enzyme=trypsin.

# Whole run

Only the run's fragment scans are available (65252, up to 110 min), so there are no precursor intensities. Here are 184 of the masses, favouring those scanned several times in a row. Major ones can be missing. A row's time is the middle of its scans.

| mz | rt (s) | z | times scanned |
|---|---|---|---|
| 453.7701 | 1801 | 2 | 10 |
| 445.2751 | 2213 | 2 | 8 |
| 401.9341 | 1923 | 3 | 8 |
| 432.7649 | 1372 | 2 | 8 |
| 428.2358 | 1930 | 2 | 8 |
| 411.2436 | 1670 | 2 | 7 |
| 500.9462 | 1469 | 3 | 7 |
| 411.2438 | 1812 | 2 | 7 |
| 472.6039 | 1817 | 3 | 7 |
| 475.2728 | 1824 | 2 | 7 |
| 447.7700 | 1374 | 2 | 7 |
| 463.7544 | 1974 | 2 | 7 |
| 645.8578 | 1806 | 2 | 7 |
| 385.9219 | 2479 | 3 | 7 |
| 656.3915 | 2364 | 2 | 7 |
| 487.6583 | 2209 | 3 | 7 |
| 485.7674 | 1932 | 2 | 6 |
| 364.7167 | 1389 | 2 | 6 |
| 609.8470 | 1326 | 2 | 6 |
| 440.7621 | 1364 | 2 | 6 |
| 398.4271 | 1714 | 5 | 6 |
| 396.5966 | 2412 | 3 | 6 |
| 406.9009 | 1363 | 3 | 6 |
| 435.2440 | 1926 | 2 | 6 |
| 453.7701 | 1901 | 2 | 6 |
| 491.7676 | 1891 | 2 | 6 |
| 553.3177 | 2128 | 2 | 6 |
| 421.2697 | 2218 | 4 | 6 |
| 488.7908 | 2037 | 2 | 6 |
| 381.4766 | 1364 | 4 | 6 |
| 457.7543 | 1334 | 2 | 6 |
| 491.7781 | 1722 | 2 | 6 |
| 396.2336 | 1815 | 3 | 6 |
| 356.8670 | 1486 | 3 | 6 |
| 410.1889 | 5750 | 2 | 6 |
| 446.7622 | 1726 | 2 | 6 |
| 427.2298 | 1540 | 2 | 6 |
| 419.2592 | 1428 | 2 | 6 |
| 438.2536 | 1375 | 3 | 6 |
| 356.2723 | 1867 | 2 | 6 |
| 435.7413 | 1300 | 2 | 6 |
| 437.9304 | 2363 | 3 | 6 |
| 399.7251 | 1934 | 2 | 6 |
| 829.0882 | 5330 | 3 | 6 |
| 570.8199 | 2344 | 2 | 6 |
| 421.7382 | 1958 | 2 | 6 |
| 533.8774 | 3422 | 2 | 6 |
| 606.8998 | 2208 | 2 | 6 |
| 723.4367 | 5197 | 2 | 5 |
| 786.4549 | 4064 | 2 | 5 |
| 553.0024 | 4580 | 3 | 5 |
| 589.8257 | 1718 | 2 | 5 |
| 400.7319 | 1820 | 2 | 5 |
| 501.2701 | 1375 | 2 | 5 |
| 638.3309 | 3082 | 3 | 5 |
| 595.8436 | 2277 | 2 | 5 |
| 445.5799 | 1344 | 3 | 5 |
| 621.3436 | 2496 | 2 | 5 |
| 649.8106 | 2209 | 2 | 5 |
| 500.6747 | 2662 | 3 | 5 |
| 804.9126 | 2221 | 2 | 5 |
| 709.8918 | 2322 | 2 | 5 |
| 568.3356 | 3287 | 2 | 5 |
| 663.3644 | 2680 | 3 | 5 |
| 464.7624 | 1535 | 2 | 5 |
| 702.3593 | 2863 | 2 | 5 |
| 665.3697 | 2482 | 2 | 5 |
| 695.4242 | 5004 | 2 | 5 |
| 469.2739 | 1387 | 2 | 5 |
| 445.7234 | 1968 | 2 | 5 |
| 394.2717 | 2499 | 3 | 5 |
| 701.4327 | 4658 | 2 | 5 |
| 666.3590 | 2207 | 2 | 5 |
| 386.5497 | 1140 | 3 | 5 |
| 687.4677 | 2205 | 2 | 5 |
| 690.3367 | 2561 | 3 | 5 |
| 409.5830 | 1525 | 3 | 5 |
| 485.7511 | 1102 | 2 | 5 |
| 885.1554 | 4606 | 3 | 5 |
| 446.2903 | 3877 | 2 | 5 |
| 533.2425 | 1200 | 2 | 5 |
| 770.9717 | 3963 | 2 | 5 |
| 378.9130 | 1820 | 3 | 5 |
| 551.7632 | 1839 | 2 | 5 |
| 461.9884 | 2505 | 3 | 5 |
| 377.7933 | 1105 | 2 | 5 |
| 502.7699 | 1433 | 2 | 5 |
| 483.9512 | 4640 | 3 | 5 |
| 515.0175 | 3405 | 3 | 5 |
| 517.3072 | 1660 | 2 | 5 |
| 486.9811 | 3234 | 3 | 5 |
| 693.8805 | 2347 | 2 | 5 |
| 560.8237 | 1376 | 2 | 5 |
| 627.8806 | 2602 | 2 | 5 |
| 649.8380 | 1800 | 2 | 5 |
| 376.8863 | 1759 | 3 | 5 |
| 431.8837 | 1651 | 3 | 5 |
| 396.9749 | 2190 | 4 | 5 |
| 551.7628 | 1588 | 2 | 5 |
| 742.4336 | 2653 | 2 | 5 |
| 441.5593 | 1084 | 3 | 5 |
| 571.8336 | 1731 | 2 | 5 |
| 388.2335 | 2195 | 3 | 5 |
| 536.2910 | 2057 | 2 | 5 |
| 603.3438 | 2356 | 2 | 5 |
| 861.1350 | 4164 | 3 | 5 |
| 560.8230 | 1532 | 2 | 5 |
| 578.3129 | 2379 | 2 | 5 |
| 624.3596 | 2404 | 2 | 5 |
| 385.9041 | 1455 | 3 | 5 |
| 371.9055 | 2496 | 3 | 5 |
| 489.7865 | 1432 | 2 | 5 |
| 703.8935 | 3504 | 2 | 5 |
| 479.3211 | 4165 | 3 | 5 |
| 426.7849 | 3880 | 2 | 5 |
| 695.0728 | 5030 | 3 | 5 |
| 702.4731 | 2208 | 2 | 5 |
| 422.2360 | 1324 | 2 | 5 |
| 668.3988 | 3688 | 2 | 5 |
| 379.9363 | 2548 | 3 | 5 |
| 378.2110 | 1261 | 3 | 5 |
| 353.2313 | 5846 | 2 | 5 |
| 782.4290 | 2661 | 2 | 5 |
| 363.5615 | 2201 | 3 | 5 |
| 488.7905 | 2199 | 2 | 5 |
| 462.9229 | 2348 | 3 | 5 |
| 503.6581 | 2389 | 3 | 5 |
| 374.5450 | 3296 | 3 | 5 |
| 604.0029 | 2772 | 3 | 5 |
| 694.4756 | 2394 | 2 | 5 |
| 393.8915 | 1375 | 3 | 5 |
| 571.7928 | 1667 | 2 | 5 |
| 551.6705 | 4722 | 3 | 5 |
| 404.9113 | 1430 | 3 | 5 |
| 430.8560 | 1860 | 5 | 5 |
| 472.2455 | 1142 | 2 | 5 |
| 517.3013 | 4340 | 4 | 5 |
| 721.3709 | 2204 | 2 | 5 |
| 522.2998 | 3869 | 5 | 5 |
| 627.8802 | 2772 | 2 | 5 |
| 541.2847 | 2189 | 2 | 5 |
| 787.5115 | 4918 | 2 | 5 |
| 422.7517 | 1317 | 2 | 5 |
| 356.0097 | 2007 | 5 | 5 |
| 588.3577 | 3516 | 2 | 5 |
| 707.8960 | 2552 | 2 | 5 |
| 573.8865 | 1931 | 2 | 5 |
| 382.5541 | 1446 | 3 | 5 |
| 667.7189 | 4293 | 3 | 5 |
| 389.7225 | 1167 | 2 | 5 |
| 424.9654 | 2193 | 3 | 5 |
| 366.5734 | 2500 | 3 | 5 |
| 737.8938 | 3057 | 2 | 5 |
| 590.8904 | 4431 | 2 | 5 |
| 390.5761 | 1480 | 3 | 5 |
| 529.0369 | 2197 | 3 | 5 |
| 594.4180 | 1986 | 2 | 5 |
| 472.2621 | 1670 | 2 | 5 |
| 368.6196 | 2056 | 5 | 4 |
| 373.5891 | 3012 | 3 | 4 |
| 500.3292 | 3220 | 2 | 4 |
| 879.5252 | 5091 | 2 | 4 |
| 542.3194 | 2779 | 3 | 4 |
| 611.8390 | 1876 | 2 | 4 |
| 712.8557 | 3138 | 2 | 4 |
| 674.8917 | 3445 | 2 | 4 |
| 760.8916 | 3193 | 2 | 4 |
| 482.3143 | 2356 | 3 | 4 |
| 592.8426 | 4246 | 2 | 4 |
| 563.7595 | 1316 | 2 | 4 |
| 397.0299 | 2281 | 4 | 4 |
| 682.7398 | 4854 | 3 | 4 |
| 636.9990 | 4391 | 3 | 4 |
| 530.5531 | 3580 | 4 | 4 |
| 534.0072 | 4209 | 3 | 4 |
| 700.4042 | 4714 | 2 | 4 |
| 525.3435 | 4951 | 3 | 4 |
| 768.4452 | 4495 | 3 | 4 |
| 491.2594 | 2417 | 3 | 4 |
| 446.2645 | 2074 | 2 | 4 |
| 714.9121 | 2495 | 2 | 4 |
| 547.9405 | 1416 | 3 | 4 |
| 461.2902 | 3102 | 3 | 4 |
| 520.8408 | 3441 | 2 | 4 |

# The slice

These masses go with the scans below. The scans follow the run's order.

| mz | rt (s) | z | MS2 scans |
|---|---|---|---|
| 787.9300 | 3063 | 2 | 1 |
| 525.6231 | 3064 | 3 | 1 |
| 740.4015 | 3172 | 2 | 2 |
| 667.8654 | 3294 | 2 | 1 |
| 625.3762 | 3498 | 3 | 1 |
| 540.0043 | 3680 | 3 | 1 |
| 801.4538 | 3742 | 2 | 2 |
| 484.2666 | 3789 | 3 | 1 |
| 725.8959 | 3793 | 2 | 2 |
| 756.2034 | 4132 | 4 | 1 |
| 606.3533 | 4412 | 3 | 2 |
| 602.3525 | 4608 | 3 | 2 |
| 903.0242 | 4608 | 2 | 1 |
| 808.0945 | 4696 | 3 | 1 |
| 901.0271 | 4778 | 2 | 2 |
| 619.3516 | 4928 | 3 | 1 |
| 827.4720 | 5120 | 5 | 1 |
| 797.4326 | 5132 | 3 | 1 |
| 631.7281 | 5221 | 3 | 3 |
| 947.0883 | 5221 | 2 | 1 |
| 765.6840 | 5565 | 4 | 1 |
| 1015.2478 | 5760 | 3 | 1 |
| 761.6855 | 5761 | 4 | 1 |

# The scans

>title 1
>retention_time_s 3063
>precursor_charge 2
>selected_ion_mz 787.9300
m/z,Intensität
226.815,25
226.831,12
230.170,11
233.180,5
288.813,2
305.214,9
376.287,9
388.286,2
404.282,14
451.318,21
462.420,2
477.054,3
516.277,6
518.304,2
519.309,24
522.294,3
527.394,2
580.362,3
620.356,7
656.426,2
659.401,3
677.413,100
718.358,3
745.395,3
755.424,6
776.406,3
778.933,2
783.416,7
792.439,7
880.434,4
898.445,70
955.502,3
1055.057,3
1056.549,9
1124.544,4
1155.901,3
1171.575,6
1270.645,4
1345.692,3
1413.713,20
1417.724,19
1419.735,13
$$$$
Explained peaks: 451.32 = y1 +K[TMTpro] | 580.36 = y2 +E | 677.41 = y3 +P | 792.44 = y4 +D | 955.50 = y5 +Y | 1056.55 = y6 +T | 1171.58 = y7 +D | 404.28 = b1 +[TMTpro]-V | 519.31 = b2 +D | 620.36 = b3 +T | 783.42 = b4 +Y | 898.45 = b5 +D | 1124.54 = b7 +PE | 659.40 = y3-H2O | 880.43 = b5-H2O | 376.29 = a1 | 755.42 = a4 | 305.21 = intact tag
Proposed peptide: [TMTpro]-VDTYDPEK[TMTpro] (0.99)

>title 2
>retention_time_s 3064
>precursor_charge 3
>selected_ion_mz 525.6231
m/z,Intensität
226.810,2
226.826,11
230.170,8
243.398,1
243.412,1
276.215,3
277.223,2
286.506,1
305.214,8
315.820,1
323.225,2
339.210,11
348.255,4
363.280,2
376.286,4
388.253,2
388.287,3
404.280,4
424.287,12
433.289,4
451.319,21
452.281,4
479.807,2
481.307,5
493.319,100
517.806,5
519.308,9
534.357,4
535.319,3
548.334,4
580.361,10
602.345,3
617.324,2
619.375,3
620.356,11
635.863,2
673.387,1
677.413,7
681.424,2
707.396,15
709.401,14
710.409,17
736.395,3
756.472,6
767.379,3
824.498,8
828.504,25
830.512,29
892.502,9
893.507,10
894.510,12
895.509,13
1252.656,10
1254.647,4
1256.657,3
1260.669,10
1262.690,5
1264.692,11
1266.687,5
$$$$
Same neutral mass as scan 1, at another charge and at about the same time. Shared peaks include scan 1's b1, b2, b3, y1, y2 and y3.
Explained peaks: 451.32 = y1 +K[TMTpro] | 580.36 = y2 +E | 677.41 = y3 +P | 339.21 = y3++ | 404.28 = b1 +[TMTpro]-V | 519.31 = b2 +D | 620.36 = b3 +T | 602.35 = b3-H2O | 376.29 = a1 | 305.21 = intact tag
Proposed peptide: [TMTpro]-VDTYDPEK[TMTpro] (0.98)

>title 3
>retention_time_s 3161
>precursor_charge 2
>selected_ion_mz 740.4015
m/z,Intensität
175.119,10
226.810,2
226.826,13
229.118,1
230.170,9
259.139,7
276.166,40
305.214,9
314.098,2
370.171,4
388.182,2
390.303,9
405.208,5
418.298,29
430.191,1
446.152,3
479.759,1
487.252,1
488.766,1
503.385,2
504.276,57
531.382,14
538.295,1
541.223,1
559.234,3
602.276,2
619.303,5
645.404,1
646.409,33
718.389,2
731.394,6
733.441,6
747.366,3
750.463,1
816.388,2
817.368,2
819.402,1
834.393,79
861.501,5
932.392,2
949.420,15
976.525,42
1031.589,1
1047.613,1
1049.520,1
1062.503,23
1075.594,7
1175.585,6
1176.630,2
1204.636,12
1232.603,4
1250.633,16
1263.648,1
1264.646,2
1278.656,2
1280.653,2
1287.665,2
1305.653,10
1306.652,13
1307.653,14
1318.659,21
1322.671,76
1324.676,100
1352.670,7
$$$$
Explained peaks: 175.12 = y1 +R | 276.17 = y2 +T | 405.21 = y3 +E | 504.28 = y4 +V | 619.30 = y5 +D | 747.37 = y6 +Q | 834.39 = y7 +S | 949.42 = y8 +D | 1062.50 = y9 +I | 418.30 = b1 +[TMTpro]-L | 531.38 = b2 +I | 646.41 = b3 +D | 733.44 = b4 +S | 861.50 = b5 +Q | 976.53 = b6 +D | 1075.59 = b7 +V | 1204.64 = b8 +E | 259.14 = y2-NH3 | 388.18 = y3-NH3 | 487.25 = y4-NH3 | 602.28 = y5-NH3 | 816.39 = y7-H2O | 817.37 = y7-NH3 | 932.39 = y8-NH3 | 1287.67 = b9-H2O | 390.30 = a1 | 503.39 = a2 | 731.39 = parent-H2O++ | 229.12 = int(ID) | 430.19 = int(SQDV) | 446.15 = int(DSQD) | 305.21 = intact tag
Proposed peptide: [TMTpro]-LIDSQDVETR (0.99)

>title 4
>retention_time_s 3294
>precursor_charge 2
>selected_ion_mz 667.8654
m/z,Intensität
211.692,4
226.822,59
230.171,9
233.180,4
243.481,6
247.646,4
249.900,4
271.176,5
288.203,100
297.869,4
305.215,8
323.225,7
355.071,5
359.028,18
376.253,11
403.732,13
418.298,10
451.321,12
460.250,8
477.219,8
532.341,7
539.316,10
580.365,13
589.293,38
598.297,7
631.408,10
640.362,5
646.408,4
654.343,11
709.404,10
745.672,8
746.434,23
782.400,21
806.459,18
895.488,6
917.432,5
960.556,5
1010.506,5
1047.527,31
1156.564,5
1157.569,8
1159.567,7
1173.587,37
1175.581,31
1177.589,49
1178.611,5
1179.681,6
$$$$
Explained peaks: 288.20 = y2 +LR | 460.25 = y4 +GD | 589.29 = y5 +E | 917.43 = y8 +NVD | 418.30 = b1 +[TMTpro]-L | 532.34 = b2 +N | 631.41 = b3 +V | 746.43 = b4 +D | 1047.53 = b7 +EGD | 271.18 = y2-NH3 | 305.22 = intact tag
Proposed peptide: [TMTpro]-LNVDEGDLR (0.99)

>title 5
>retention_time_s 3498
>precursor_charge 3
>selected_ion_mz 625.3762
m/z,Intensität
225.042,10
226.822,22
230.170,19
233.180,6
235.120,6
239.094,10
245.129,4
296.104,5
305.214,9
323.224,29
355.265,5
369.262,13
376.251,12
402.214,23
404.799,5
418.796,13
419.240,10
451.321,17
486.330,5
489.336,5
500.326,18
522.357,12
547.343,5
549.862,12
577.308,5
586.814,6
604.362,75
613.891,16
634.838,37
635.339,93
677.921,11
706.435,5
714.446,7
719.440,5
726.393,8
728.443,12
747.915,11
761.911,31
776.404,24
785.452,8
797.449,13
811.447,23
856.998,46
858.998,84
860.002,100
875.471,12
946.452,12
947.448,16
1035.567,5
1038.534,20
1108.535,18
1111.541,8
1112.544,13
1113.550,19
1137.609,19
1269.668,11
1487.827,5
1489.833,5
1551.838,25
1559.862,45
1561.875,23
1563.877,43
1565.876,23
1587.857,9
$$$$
Explained peaks: 419.24 = y3 +PFR | 577.31 = y5 +GT | 776.40 = y7 +QA | 875.47 = y8 +V | 1038.53 = y9 +Y | 1137.61 = y10 +V | 369.26 = b1++ +[TMTpro]-K[TMTpro] | 418.80 = b2++ +V | 500.33 = b3++ +Y | 549.86 = b4++ +V | 613.89 = b5++ +Q | 677.92 = b7++ +AG | 728.44 = b8++ +T | 402.21 = y3-NH3 | 719.44 = b8-H2O++ | 305.21 = intact tag
Proposed peptide: [TMTpro]-K[TMTpro]VYVQAGTPFR (0.99)

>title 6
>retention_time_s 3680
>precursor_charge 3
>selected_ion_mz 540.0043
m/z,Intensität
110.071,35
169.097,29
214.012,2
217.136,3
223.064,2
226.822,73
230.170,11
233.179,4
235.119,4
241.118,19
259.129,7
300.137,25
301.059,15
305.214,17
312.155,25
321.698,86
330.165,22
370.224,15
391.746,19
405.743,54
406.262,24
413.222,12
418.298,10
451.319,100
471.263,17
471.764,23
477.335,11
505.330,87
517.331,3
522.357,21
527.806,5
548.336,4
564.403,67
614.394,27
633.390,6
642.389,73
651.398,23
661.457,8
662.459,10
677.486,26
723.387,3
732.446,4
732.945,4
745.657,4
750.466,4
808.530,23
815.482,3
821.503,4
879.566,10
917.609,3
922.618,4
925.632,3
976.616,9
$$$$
Explained peaks: 451.32 = y1 +K[TMTpro] | 564.40 = y2 +I | 677.49 = y3 +L | 808.53 = y4 +M | 879.57 = y5 +A | 976.62 = y6 +P | 406.26 = b1 +[TMTpro]-T | 505.33 = b2 +V | 642.39 = b3 +H | 321.70 = b3++ | 370.22 = b4++ +P | 405.74 = b5++ +A | 471.26 = b6++ +M | 527.81 = b7++ +L | 477.34 = a2 | 614.39 = a3 | 169.10 = int(PA) | 235.12 = int(HP) | 300.14 = int(PAM) | 413.22 = int(PAML) | 110.07 = imm. H | 305.21 = intact tag
Proposed peptide: [TMTpro]-TVHPAMLIK[TMTpro] (0.99)

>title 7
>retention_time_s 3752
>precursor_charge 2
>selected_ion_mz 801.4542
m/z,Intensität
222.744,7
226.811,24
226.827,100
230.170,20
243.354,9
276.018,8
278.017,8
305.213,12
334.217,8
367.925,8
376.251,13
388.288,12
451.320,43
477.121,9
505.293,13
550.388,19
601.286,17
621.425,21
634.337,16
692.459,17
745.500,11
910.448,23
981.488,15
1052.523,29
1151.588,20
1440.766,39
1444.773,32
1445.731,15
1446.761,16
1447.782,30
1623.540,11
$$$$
Explained peaks: 451.32 = y1 +K[TMTpro] | 550.39 = y2 +V | 621.43 = y3 +A | 692.46 = y4 +A | 376.25 = b1 +[TMTpro]-A | 505.29 = b2 +E | 634.34 = b3 +E | 910.45 = b5 +FE | 981.49 = b6 +A | 1052.52 = b7 +A | 1151.59 = b8 +V | 305.21 = intact tag
Proposed peptide: [TMTpro]-AEEFEAAVK[TMTpro] (0.99)

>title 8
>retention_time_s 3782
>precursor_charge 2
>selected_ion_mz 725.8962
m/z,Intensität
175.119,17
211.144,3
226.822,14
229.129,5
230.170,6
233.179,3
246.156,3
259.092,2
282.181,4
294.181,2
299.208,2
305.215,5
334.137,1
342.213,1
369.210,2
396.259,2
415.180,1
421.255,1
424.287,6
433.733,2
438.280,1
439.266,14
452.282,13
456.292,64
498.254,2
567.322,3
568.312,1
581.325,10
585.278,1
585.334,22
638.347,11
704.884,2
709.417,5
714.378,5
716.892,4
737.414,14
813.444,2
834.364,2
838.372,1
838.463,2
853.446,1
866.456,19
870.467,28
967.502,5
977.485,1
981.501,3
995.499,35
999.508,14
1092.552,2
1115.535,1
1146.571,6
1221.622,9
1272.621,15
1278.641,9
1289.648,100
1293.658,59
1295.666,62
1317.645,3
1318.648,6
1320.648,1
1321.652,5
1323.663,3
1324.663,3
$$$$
Explained peaks: 175.12 = y1 +R | 246.16 = y2 +A | 456.29 = y4 +PL | 585.33 = y5 +E | 714.38 = y6 +E | 813.44 = y7 +V | 870.47 = y8 +G | 999.51 = y9 +E | 452.28 = b1 +[TMTpro]-F | 581.33 = b2 +E | 638.35 = b3 +G | 737.41 = b4 +V | 866.46 = b5 +E | 995.50 = b6 +E | 1092.55 = b7 +P | 229.13 = y2-NH3 | 342.21 = y3-NH3 | 438.28 = y4-H2O | 439.27 = y4-NH3 | 567.32 = y5-H2O | 568.31 = y5-NH3 | 853.45 = y8-NH3 | 981.50 = y9-H2O | 977.49 = b6-H2O | 424.29 = a1 | 709.42 = a4 | 838.46 = a5 | 967.50 = a6 | 716.89 = parent-H2O++ | 211.14 = int(PL) | 259.09 = int(EE) | 282.18 = int(PLA) | 415.18 = int(EGVE) | 305.22 = intact tag
Proposed peptide: [TMTpro]-FEGVEEPLAR (0.99)

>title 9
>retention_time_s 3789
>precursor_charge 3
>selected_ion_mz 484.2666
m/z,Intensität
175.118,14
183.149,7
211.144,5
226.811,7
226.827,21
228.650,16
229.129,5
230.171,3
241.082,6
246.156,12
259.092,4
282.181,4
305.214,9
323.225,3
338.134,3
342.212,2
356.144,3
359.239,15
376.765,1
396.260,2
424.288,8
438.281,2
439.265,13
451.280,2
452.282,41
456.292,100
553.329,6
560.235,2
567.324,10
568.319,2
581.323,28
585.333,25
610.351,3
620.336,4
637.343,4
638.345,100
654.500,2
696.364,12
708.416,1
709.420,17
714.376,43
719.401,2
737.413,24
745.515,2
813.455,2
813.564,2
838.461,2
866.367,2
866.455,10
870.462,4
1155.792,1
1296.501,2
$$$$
The same neutral mass as scan 8, in a different charge state and at about the same time. The peaks in common include that scan's b4, b5, y1, y2, y4, y5, y6 and y8.
Explained peaks: 175.12 = y1 +R | 246.16 = y2 +A | 359.24 = y3 +L | 456.29 = y4 +P | 228.65 = y4++ | 585.33 = y5 +E | 714.38 = y6 +E | 870.46 = y8 +GV | 452.28 = b1 +[TMTpro]-F | 581.32 = b2 +E | 638.35 = b3 +G | 737.41 = b4 +V | 866.46 = b5 +E | 229.13 = y2-NH3 | 342.21 = y3-NH3 | 438.28 = y4-H2O | 439.27 = y4-NH3 | 567.32 = y5-H2O | 696.36 = y6-H2O | 620.34 = b3-H2O | 719.40 = b4-H2O | 424.29 = a1 | 553.33 = a2 | 610.35 = a3 | 709.42 = a4 | 838.46 = a5 | 183.15 = int(PL-CO) | 211.14 = int(PL) | 241.08 = int(EE-H2O) | 259.09 = int(EE) | 282.18 = int(PLA) | 338.13 = int(EEP-H2O) | 356.14 = int(EEP) | 305.21 = intact tag
Proposed peptide: [TMTpro]-FEGVEEPLAR (0.99)

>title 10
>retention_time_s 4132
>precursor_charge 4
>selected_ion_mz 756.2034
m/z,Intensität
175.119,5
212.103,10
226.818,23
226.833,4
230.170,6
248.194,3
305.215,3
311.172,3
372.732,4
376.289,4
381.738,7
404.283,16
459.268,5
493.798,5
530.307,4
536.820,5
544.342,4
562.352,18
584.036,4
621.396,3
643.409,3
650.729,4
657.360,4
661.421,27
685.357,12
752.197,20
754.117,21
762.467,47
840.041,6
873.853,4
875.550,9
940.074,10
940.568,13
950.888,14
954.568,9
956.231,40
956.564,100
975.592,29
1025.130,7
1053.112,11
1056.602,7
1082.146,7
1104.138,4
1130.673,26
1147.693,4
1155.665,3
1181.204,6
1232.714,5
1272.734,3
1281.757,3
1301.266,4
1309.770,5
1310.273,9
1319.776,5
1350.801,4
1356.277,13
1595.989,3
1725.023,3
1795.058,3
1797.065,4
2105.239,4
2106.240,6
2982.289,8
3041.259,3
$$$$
Explained peaks: 175.12 = y1 +R | 459.27 = y4 +GQV | 530.31 = y5 +A | 1147.69 = y8 +NAK[TMTpro] | 840.04 = y10++ +VK[TMTpro] | 875.55 = y11++ +A | 584.04 = y11+++ | 940.07 = y12++ +E | 975.59 = y13++ +A | 650.73 = y13+++ | 1025.13 = y14++ +V | 1082.15 = y15++ +N | 1130.67 = y16++ +P | 754.12 = y16+++ | 1181.20 = y17++ +T | 1309.77 = y20++ +GTV | 404.28 = b1 +[TMTpro]-V | 562.35 = b3 +GT | 661.42 = b4 +V | 762.47 = b5 +T | 1301.27 = y20-NH3++ | 544.34 = b3-H2O | 643.41 = b4-H2O | 376.29 = a1 | 212.10 = int(PN) | 311.17 = int(PNV) | 305.22 = intact tag | 940.57 = y12++ isotope | 1310.27 = y20++ isotope
Proposed peptide: [TMTpro]-VGTVTPNVAEAVK[TMTpro]NAK[TMTpro]AGQVR (0.99)

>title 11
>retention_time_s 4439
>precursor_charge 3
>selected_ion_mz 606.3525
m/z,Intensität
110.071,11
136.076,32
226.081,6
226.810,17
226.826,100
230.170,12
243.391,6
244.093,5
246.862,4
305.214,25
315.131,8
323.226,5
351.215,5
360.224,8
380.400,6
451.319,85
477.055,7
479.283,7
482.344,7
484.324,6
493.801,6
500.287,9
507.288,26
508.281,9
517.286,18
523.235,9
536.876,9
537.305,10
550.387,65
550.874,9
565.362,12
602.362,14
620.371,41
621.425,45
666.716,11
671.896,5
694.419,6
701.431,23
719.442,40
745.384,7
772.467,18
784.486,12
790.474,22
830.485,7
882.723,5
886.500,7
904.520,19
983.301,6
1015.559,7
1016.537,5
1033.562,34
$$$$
Explained peaks: 451.32 = y1 +K[TMTpro] | 550.39 = y2 +V | 621.43 = y3 +A | 784.49 = y4 +Y | 507.29 = b1 +[TMTpro]-W[Oxidation] | 620.37 = b2 +L | 719.44 = b3 +V | 790.47 = b4 +A | 904.52 = b5 +N | 1033.56 = b6 +E | 602.36 = b2-H2O | 701.43 = b3-H2O | 772.47 = b4-H2O | 1015.56 = b6-H2O | 1016.54 = b6-NH3 | 226.08 = int(NE-H2O) | 244.09 = int(NE) | 315.13 = int(ANE) | 136.08 = imm. Y | 305.21 = intact tag
Proposed peptide: [TMTpro]-W[Oxidation]LVANEYAVK[TMTpro] (0.90)

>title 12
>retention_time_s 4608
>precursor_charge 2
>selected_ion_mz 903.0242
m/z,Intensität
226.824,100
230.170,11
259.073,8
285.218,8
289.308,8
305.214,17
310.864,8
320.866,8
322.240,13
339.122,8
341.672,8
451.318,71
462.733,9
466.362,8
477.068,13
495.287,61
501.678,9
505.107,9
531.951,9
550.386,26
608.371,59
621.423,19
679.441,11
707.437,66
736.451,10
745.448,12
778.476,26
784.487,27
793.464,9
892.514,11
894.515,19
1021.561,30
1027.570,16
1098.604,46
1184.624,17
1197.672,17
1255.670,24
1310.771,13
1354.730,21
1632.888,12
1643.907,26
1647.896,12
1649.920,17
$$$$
Relative to scan 11, the neutral mass is about 12.00 Da lighter. Recurring here: that scan's y1, y2, y3 and y4. Shifted by that mass: that scan's b1 to 495.29, b2 to 608.37, b3 to 707.44, b4 to 778.48, b5 to 892.51.
Explained peaks: 451.32 = y1 +K[TMTpro] | 550.39 = y2 +V | 621.42 = y3 +A | 784.49 = y4 +Y | 1027.57 = y6 +NE | 1098.60 = y7 +A | 1197.67 = y8 +V | 1310.77 = y9 +L | 495.29 = b1 +[TMTpro]-W[Trp->Kynurenin] | 608.37 = b2 +L | 707.44 = b3 +V | 778.48 = b4 +A | 892.51 = b5 +N | 1021.56 = b6 +E | 1184.62 = b7 +Y | 1255.67 = b8 +A | 1354.73 = b9 +V | 679.44 = a3 | 894.52 = parent-NH3++ | 305.21 = intact tag
Proposed peptide: [TMTpro]-W[Trp->Kynurenin]LVANEYAVK[TMTpro] (0.90)

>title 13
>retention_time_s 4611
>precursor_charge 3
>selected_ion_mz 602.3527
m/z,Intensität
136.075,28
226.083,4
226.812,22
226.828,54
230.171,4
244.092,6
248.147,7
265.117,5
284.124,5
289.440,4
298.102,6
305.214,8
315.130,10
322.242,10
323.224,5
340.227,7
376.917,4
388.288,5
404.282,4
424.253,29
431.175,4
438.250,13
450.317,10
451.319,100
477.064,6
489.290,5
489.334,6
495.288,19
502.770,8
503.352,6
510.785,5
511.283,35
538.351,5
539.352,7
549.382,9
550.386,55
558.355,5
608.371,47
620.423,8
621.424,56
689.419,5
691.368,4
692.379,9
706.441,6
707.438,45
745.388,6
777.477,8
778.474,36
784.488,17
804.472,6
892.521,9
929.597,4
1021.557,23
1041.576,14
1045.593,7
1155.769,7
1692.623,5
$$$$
Same neutral mass as scan 12, at another charge and at about the same time. The peaks in common include scan 12's b3, b4, b5, b6, y1, y2, y3 and y4.
Explained peaks: 451.32 = y1 +K[TMTpro] | 550.39 = y2 +V | 621.42 = y3 +A | 784.49 = y4 +Y | 495.29 = b1 +[TMTpro]-W[Trp->Kynurenin] | 608.37 = b2 +L | 707.44 = b3 +V | 778.47 = b4 +A | 892.52 = b5 +N | 1021.56 = b6 +E | 226.08 = int(NE-H2O) | 244.09 = int(NE) | 315.13 = int(ANE) | 136.08 = imm. Y | 305.21 = intact tag
Proposed peptide: [TMTpro]-W[Trp->Kynurenin]LVANEYAVK[TMTpro] (0.90)

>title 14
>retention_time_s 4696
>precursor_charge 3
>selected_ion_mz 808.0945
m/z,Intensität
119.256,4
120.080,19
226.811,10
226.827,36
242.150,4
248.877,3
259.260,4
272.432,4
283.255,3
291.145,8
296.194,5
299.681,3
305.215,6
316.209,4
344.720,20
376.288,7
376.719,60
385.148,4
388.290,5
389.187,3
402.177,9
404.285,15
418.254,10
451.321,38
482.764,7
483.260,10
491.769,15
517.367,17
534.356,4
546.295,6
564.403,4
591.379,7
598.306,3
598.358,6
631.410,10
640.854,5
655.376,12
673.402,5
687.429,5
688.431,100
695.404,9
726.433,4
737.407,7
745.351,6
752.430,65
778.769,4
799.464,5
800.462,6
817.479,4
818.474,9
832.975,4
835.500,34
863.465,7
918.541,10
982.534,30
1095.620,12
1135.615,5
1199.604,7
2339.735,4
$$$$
Explained peaks: 451.32 = y1 +K[TMTpro] | 598.36 = y2 +M[Oxidation] | 299.68 = y2++ | 655.38 = y3 +G | 752.43 = y4 +P | 376.72 = y4++ | 1199.60 = y9 | 404.29 = b1 +[TMTpro]-V | 517.37 = b2 +I | 631.41 = b3 +N | 688.43 = b4 +G | 835.50 = b5 +F | 982.53 = b6 +M[Oxidation] | 1095.62 = b7 +I | 534.36 = y2-CH4SO | 591.38 = y3-CH4SO | 344.72 = y4-CH4SO++ | 817.48 = y5-CH4SO | 863.47 = y5-H2O | 1135.62 = y9-CH4SO | 818.47 = b5-NH3 | 918.54 = b6-CH4SO | 376.29 = a1 | 242.15 = int(IQ) | 389.19 = int(M[Oxidation]IQ) | 120.08 = imm. F | 305.22 = intact tag
Proposed peptide: [TMTpro]-VINGFM[Oxidation]IQGGGFEPGM[Oxidation]K[TMTpro] (0.99)

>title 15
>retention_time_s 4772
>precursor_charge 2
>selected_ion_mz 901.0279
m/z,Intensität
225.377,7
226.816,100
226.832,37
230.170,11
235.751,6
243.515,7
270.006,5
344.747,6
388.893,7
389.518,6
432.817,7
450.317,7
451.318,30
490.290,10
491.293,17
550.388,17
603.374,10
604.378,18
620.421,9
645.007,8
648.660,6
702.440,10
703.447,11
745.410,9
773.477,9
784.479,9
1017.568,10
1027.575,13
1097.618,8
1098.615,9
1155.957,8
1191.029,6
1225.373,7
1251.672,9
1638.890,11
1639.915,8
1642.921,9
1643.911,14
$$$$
Relative to scan 12, this peptide measures about 3.99 Da lighter. The peaks in common include scan 12's y1, y2, y6 and y7. Moved by the same mass: scan 12's b1 to 491.29, b2 to 604.38, b3 to 703.45, b6 to 1017.57, b8 to 1251.67.
Explained peaks: 451.32 = y1 +K[TMTpro] | 550.39 = y2 +V | 1027.58 = y6 | 1098.62 = y7 +A | 491.29 = b1 +[TMTpro]-W | 604.38 = b2 +L | 703.45 = b3 +V | 1017.57 = b6 +ANE | 1251.67 = b8 +YA
Proposed peptide: [TMTpro]-WLVANEYAVK[TMTpro] (0.99)

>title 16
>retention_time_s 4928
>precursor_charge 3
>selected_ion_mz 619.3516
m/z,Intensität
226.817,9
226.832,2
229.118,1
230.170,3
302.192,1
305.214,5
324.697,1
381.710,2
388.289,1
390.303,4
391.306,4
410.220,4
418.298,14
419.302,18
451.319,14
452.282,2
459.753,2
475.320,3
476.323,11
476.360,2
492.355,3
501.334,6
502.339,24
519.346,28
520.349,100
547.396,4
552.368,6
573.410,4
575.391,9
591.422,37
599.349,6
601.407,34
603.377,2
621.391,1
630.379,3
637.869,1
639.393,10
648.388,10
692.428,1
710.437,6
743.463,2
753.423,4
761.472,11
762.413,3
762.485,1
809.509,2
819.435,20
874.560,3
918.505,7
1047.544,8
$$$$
Explained peaks: 451.32 = y1 +K[TMTpro] | 552.37 = y2 +T | 639.39 = y3 +S | 710.44 = y4 +A | 809.51 = y5 +V | 452.28 = b1 +[TMTpro]-F | 599.35 = b2 +F | 762.41 = b3 +Y | 819.44 = b4 +G | 918.51 = b5 +V | 1047.54 = b6 +E | 621.39 = y3-H2O | 692.43 = y4-H2O | 305.21 = intact tag
Proposed peptide: [TMTpro]-FFYGVEVASTK[TMTpro] (0.99)

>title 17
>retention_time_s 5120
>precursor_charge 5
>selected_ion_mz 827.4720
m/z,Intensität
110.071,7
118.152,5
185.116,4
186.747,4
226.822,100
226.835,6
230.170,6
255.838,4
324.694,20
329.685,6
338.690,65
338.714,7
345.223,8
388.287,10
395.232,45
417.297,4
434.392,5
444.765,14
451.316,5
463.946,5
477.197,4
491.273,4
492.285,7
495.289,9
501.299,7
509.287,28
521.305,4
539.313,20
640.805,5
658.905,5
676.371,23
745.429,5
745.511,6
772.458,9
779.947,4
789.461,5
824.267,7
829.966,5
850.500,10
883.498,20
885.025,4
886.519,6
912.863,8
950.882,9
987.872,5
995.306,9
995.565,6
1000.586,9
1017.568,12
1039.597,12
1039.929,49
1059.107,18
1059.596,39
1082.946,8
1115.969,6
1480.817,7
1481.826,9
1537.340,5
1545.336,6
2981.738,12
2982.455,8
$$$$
Explained peaks: 345.22 = y3 +AVR | 883.50 = y8 | 772.46 = y11++ +EVK[TMTpro] | 829.97 = y12++ +D | 886.52 = y13++ +I | 1059.11 = y16++ +PTF | 850.50 = y17+++ +K[TMTpro] | 1039.60 = y22+++ | 539.31 = b2 +[TMTpro]-FS | 676.37 = b3 +H | 338.69 = b3++ | 789.46 = b4 +L | 395.23 = b4++ | 444.77 = b5++ +V | 1017.57 = b6 +E | 509.29 = b6++ | 521.31 = b2-H2O | 329.69 = b3-H2O++ | 1000.59 = int(PGLNWK[TMTpro]) | 110.07 = imm. H
Proposed peptide: [TMTpro]-FSHLVEPGLNWK[TMTpro]PTFIDEVK[TMTpro]PVNVEAVR (0.90)

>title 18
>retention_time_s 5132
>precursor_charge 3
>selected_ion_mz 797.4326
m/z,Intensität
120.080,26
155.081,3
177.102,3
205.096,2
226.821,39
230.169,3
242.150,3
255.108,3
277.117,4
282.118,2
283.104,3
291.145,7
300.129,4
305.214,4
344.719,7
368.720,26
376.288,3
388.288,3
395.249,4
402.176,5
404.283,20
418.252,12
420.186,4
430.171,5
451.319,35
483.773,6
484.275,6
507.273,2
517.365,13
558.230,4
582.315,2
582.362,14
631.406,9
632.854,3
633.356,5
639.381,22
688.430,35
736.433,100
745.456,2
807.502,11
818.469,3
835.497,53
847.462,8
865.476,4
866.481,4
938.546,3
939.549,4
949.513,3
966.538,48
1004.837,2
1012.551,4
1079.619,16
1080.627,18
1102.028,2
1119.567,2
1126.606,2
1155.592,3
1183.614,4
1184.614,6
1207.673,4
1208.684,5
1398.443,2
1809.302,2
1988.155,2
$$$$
Relative to scan 14, this peptide measures about 31.99 Da lighter. Recurring here: scan 14's b1, b2, b3, b4, b5 and y1.
Explained peaks: 451.32 = y1 +K[TMTpro] | 582.36 = y2 +M | 639.38 = y3 +G | 736.43 = y4 +P | 368.72 = y4++ | 865.48 = y5 +E | 1012.55 = y6 +F | 1183.61 = y9 +GGG | 404.28 = b1 +[TMTpro]-V | 517.37 = b2 +I | 631.41 = b3 +N | 688.43 = b4 +G | 835.50 = b5 +F | 966.54 = b6 +M | 1079.62 = b7 +I | 1207.67 = b8 +Q | 847.46 = y5-H2O | 818.47 = b5-NH3 | 949.51 = b6-NH3 | 376.29 = a1 | 807.50 = a5 | 938.55 = a6 | 155.08 = int(PG) | 177.10 = int(GF-CO) | 205.10 = int(GF) | 242.15 = int(IQ) | 277.12 = int(FE) | 300.13 = int(QGGG) | 120.08 = imm. F | 305.21 = intact tag | 866.48 = y5 isotope | 939.55 = a6 isotope | 1080.63 = b7 isotope | 1184.61 = y9 isotope | 1208.68 = b8 isotope
Proposed peptide: [TMTpro]-VINGFMIQGGGFEPGMK[TMTpro] (0.99)

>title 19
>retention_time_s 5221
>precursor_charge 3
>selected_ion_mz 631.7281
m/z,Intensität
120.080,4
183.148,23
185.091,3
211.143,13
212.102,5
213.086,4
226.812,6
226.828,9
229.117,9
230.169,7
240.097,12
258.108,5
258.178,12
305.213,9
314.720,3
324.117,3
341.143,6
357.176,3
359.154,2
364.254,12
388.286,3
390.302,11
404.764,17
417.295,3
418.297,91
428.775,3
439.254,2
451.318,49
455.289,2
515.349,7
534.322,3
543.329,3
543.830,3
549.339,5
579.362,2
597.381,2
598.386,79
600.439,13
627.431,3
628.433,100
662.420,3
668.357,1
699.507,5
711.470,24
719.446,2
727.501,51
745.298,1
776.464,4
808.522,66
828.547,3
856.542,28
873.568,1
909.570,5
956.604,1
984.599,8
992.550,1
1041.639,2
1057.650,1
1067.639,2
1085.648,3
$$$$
Explained peaks: 451.32 = y1 +K[TMTpro] | 598.39 = y2 +F | 711.47 = y3 +L | 808.52 = y4 +P | 404.76 = y4++ | 909.57 = y5 +T | 455.29 = y5++ | 418.30 = b1 +[TMTpro]-L | 515.35 = b2 +P | 628.43 = b3 +I | 727.50 = b4 +V | 856.54 = b5 +E | 984.60 = b6 +Q | 1085.65 = b7 +T | 1067.64 = b7-H2O | 390.30 = a1 | 600.44 = a3 | 699.51 = a4 | 828.55 = a5 | 956.60 = a6 | 1057.65 = a7 | 183.15 = int(PI-CO) | 211.14 = int(PI) | 229.12 = int(VE) | 240.10 = int(EQ-H2O) | 258.11 = int(EQ) | 341.14 = int(EQT-H2O) | 357.18 = int(VEQ) | 359.15 = int(EQT) | 439.25 = int(PIVE) | 668.36 = int(PIVEQT) | 120.08 = imm. F | 305.21 = intact tag
Proposed peptide: [TMTpro]-LPIVEQTPLFK[TMTpro] (0.99)

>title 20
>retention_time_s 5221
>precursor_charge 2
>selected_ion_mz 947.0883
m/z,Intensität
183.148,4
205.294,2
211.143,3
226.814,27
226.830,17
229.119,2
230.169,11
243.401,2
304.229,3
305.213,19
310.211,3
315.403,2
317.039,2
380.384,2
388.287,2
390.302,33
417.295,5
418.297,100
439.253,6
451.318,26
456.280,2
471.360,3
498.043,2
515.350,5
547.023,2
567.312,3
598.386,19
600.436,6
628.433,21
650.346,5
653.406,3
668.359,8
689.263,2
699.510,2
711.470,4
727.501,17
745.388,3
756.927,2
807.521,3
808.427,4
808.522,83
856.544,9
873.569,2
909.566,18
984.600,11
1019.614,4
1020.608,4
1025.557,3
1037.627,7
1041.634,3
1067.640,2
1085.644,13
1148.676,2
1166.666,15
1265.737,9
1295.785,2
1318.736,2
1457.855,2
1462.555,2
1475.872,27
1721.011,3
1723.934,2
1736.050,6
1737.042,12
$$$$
The same neutral mass as scan 19, at another charge and at about the same time. The peaks in common include scan 19's b5, b6, b7, y1, y2, y3, y4 and y5.
Explained peaks: 451.32 = y1 +K[TMTpro] | 598.39 = y2 +F | 711.47 = y3 +L | 808.52 = y4 +P | 909.57 = y5 +T | 1037.63 = y6 +Q | 1166.67 = y7 +E | 1265.74 = y8 +V | 1475.87 = y10 +PI | 418.30 = b1 +[TMTpro]-L | 515.35 = b2 +P | 628.43 = b3 +I | 727.50 = b4 +V | 856.54 = b5 +E | 984.60 = b6 +Q | 1085.64 = b7 +T | 1295.79 = b9 +PL | 1019.61 = y6-H2O | 1020.61 = y6-NH3 | 1457.86 = y10-H2O | 1067.64 = b7-H2O | 390.30 = a1 | 600.44 = a3 | 699.51 = a4 | 183.15 = int(PI-CO) | 211.14 = int(PI) | 229.12 = int(VE) | 310.21 = int(PIV) | 439.25 = int(PIVE) | 567.31 = int(PIVEQ) | 668.36 = int(PIVEQT) | 305.21 = intact tag
Proposed peptide: [TMTpro]-LPIVEQTPLFK[TMTpro] (0.99)

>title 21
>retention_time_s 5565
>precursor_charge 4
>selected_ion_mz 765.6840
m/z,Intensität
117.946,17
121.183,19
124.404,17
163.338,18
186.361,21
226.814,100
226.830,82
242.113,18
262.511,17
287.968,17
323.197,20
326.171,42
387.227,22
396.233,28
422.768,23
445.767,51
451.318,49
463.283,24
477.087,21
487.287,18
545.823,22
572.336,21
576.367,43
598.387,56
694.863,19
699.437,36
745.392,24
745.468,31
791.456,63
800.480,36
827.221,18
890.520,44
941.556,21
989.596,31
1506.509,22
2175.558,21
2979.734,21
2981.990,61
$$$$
Explained peaks: 451.32 = y1 +K[TMTpro] | 598.39 = y2 +F | 699.44 = y3 +T | 800.48 = y4 +T | 463.28 = b2 +[TMTpro]-SA | 576.37 = b3 +I | 791.46 = b5 +SQ | 890.52 = b6 +V | 989.60 = b7 +V | 326.17 = int(PID)
Proposed peptide: [TMTpro]-SAISQVVTAETLLPIDLGM[Oxidation]TTFK[TMTpro] (0.90)

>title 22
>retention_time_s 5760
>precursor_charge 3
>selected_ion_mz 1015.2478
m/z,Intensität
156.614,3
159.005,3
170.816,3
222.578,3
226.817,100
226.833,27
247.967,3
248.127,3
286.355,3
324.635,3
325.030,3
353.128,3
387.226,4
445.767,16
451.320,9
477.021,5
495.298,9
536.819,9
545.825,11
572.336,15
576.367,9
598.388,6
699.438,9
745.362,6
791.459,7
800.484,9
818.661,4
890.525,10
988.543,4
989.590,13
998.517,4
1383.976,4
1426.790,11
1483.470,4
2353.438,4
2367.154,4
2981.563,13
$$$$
Against scan 21, the neutral mass is about 15.99 Da lighter. Shared peaks include that scan's b3, b5, b6, b7, y1, y2, y3 and y4.
Explained peaks: 451.32 = y1 +K[TMTpro] | 598.39 = y2 +F | 699.44 = y3 +T | 800.48 = y4 +T | 988.54 = y6 +GM | 1426.79 = y10 | 576.37 = b3 +[TMTpro]-SAI | 791.46 = b5 +SQ | 890.53 = b6 +V | 989.59 = b7 +V
Proposed peptide: [TMTpro]-SAISQVVTAETLLPIDLGMTTFK[TMTpro] (0.90)

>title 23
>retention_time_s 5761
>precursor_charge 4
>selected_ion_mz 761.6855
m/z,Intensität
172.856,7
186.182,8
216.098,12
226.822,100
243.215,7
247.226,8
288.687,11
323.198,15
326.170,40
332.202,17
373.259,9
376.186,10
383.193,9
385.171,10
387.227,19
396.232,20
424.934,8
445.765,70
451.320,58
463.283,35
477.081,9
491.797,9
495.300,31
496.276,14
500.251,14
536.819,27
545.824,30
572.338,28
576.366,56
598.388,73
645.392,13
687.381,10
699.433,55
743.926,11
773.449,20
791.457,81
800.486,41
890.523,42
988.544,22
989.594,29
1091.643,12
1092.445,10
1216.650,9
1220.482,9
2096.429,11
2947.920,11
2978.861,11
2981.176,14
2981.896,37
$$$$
The same neutral mass as scan 22, at another charge and at about the same time. Recurring here: that scan's b5, b6, b7, y1, y2, y3, y4 and y6.
Explained peaks: 451.32 = y1 +K[TMTpro] | 598.39 = y2 +F | 699.43 = y3 +T | 800.49 = y4 +T | 988.54 = y6 +GM | 1216.65 = y8 +DL | 463.28 = b2 +[TMTpro]-SA | 576.37 = b3 +I | 791.46 = b5 +SQ | 890.52 = b6 +V | 989.59 = b7 +V | 645.39 = b4-H2O | 773.45 = b5-H2O | 216.10 = int(SQ) | 326.17 = int(PID) | 496.28 = int(PIDLG)
Proposed peptide: [TMTpro]-SAISQVVTAETLLPIDLGMTTFK[TMTpro] (0.99)

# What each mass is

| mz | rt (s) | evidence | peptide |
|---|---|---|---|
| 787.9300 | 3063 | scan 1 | [TMTpro]-VDTYDPEK[TMTpro] |
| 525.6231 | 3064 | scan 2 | [TMTpro]-VDTYDPEK[TMTpro] |
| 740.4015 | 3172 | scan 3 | [TMTpro]-LIDSQDVETR |
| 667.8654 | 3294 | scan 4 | [TMTpro]-LNVDEGDLR |
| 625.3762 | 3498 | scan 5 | [TMTpro]-K[TMTpro]VYVQAGTPFR |
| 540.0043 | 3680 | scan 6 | [TMTpro]-TVHPAMLIK[TMTpro] |
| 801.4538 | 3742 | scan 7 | [TMTpro]-AEEFEAAVK[TMTpro] |
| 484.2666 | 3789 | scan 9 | [TMTpro]-FEGVEEPLAR |
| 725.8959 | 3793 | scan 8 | [TMTpro]-FEGVEEPLAR |
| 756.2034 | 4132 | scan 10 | [TMTpro]-VGTVTPNVAEAVK[TMTpro]NAK[TMTpro]AGQVR |
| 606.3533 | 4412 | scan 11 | [TMTpro]-W[Oxidation]LVANEYAVK[TMTpro] |
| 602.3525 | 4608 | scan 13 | [TMTpro]-W[Trp->Kynurenin]LVANEYAVK[TMTpro] |
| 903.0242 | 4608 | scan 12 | [TMTpro]-W[Trp->Kynurenin]LVANEYAVK[TMTpro] |
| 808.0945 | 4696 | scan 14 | [TMTpro]-VINGFM[Oxidation]IQGGGFEPGM[Oxidation]K[TMTpro] |
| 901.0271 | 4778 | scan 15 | [TMTpro]-WLVANEYAVK[TMTpro] |
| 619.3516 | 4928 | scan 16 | [TMTpro]-FFYGVEVASTK[TMTpro] |
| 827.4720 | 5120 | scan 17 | [TMTpro]-FSHLVEPGLNWK[TMTpro]PTFIDEVK[TMTpro]PVNVEAVR |
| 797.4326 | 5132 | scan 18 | [TMTpro]-VINGFMIQGGGFEPGMK[TMTpro] |
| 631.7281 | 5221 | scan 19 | [TMTpro]-LPIVEQTPLFK[TMTpro] |
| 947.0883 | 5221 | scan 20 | [TMTpro]-LPIVEQTPLFK[TMTpro] |
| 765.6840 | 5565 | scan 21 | [TMTpro]-SAISQVVTAETLLPIDLGM[Oxidation]TTFK[TMTpro] |
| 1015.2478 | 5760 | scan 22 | [TMTpro]-SAISQVVTAETLLPIDLGMTTFK[TMTpro] |
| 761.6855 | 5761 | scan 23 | [TMTpro]-SAISQVVTAETLLPIDLGMTTFK[TMTpro] |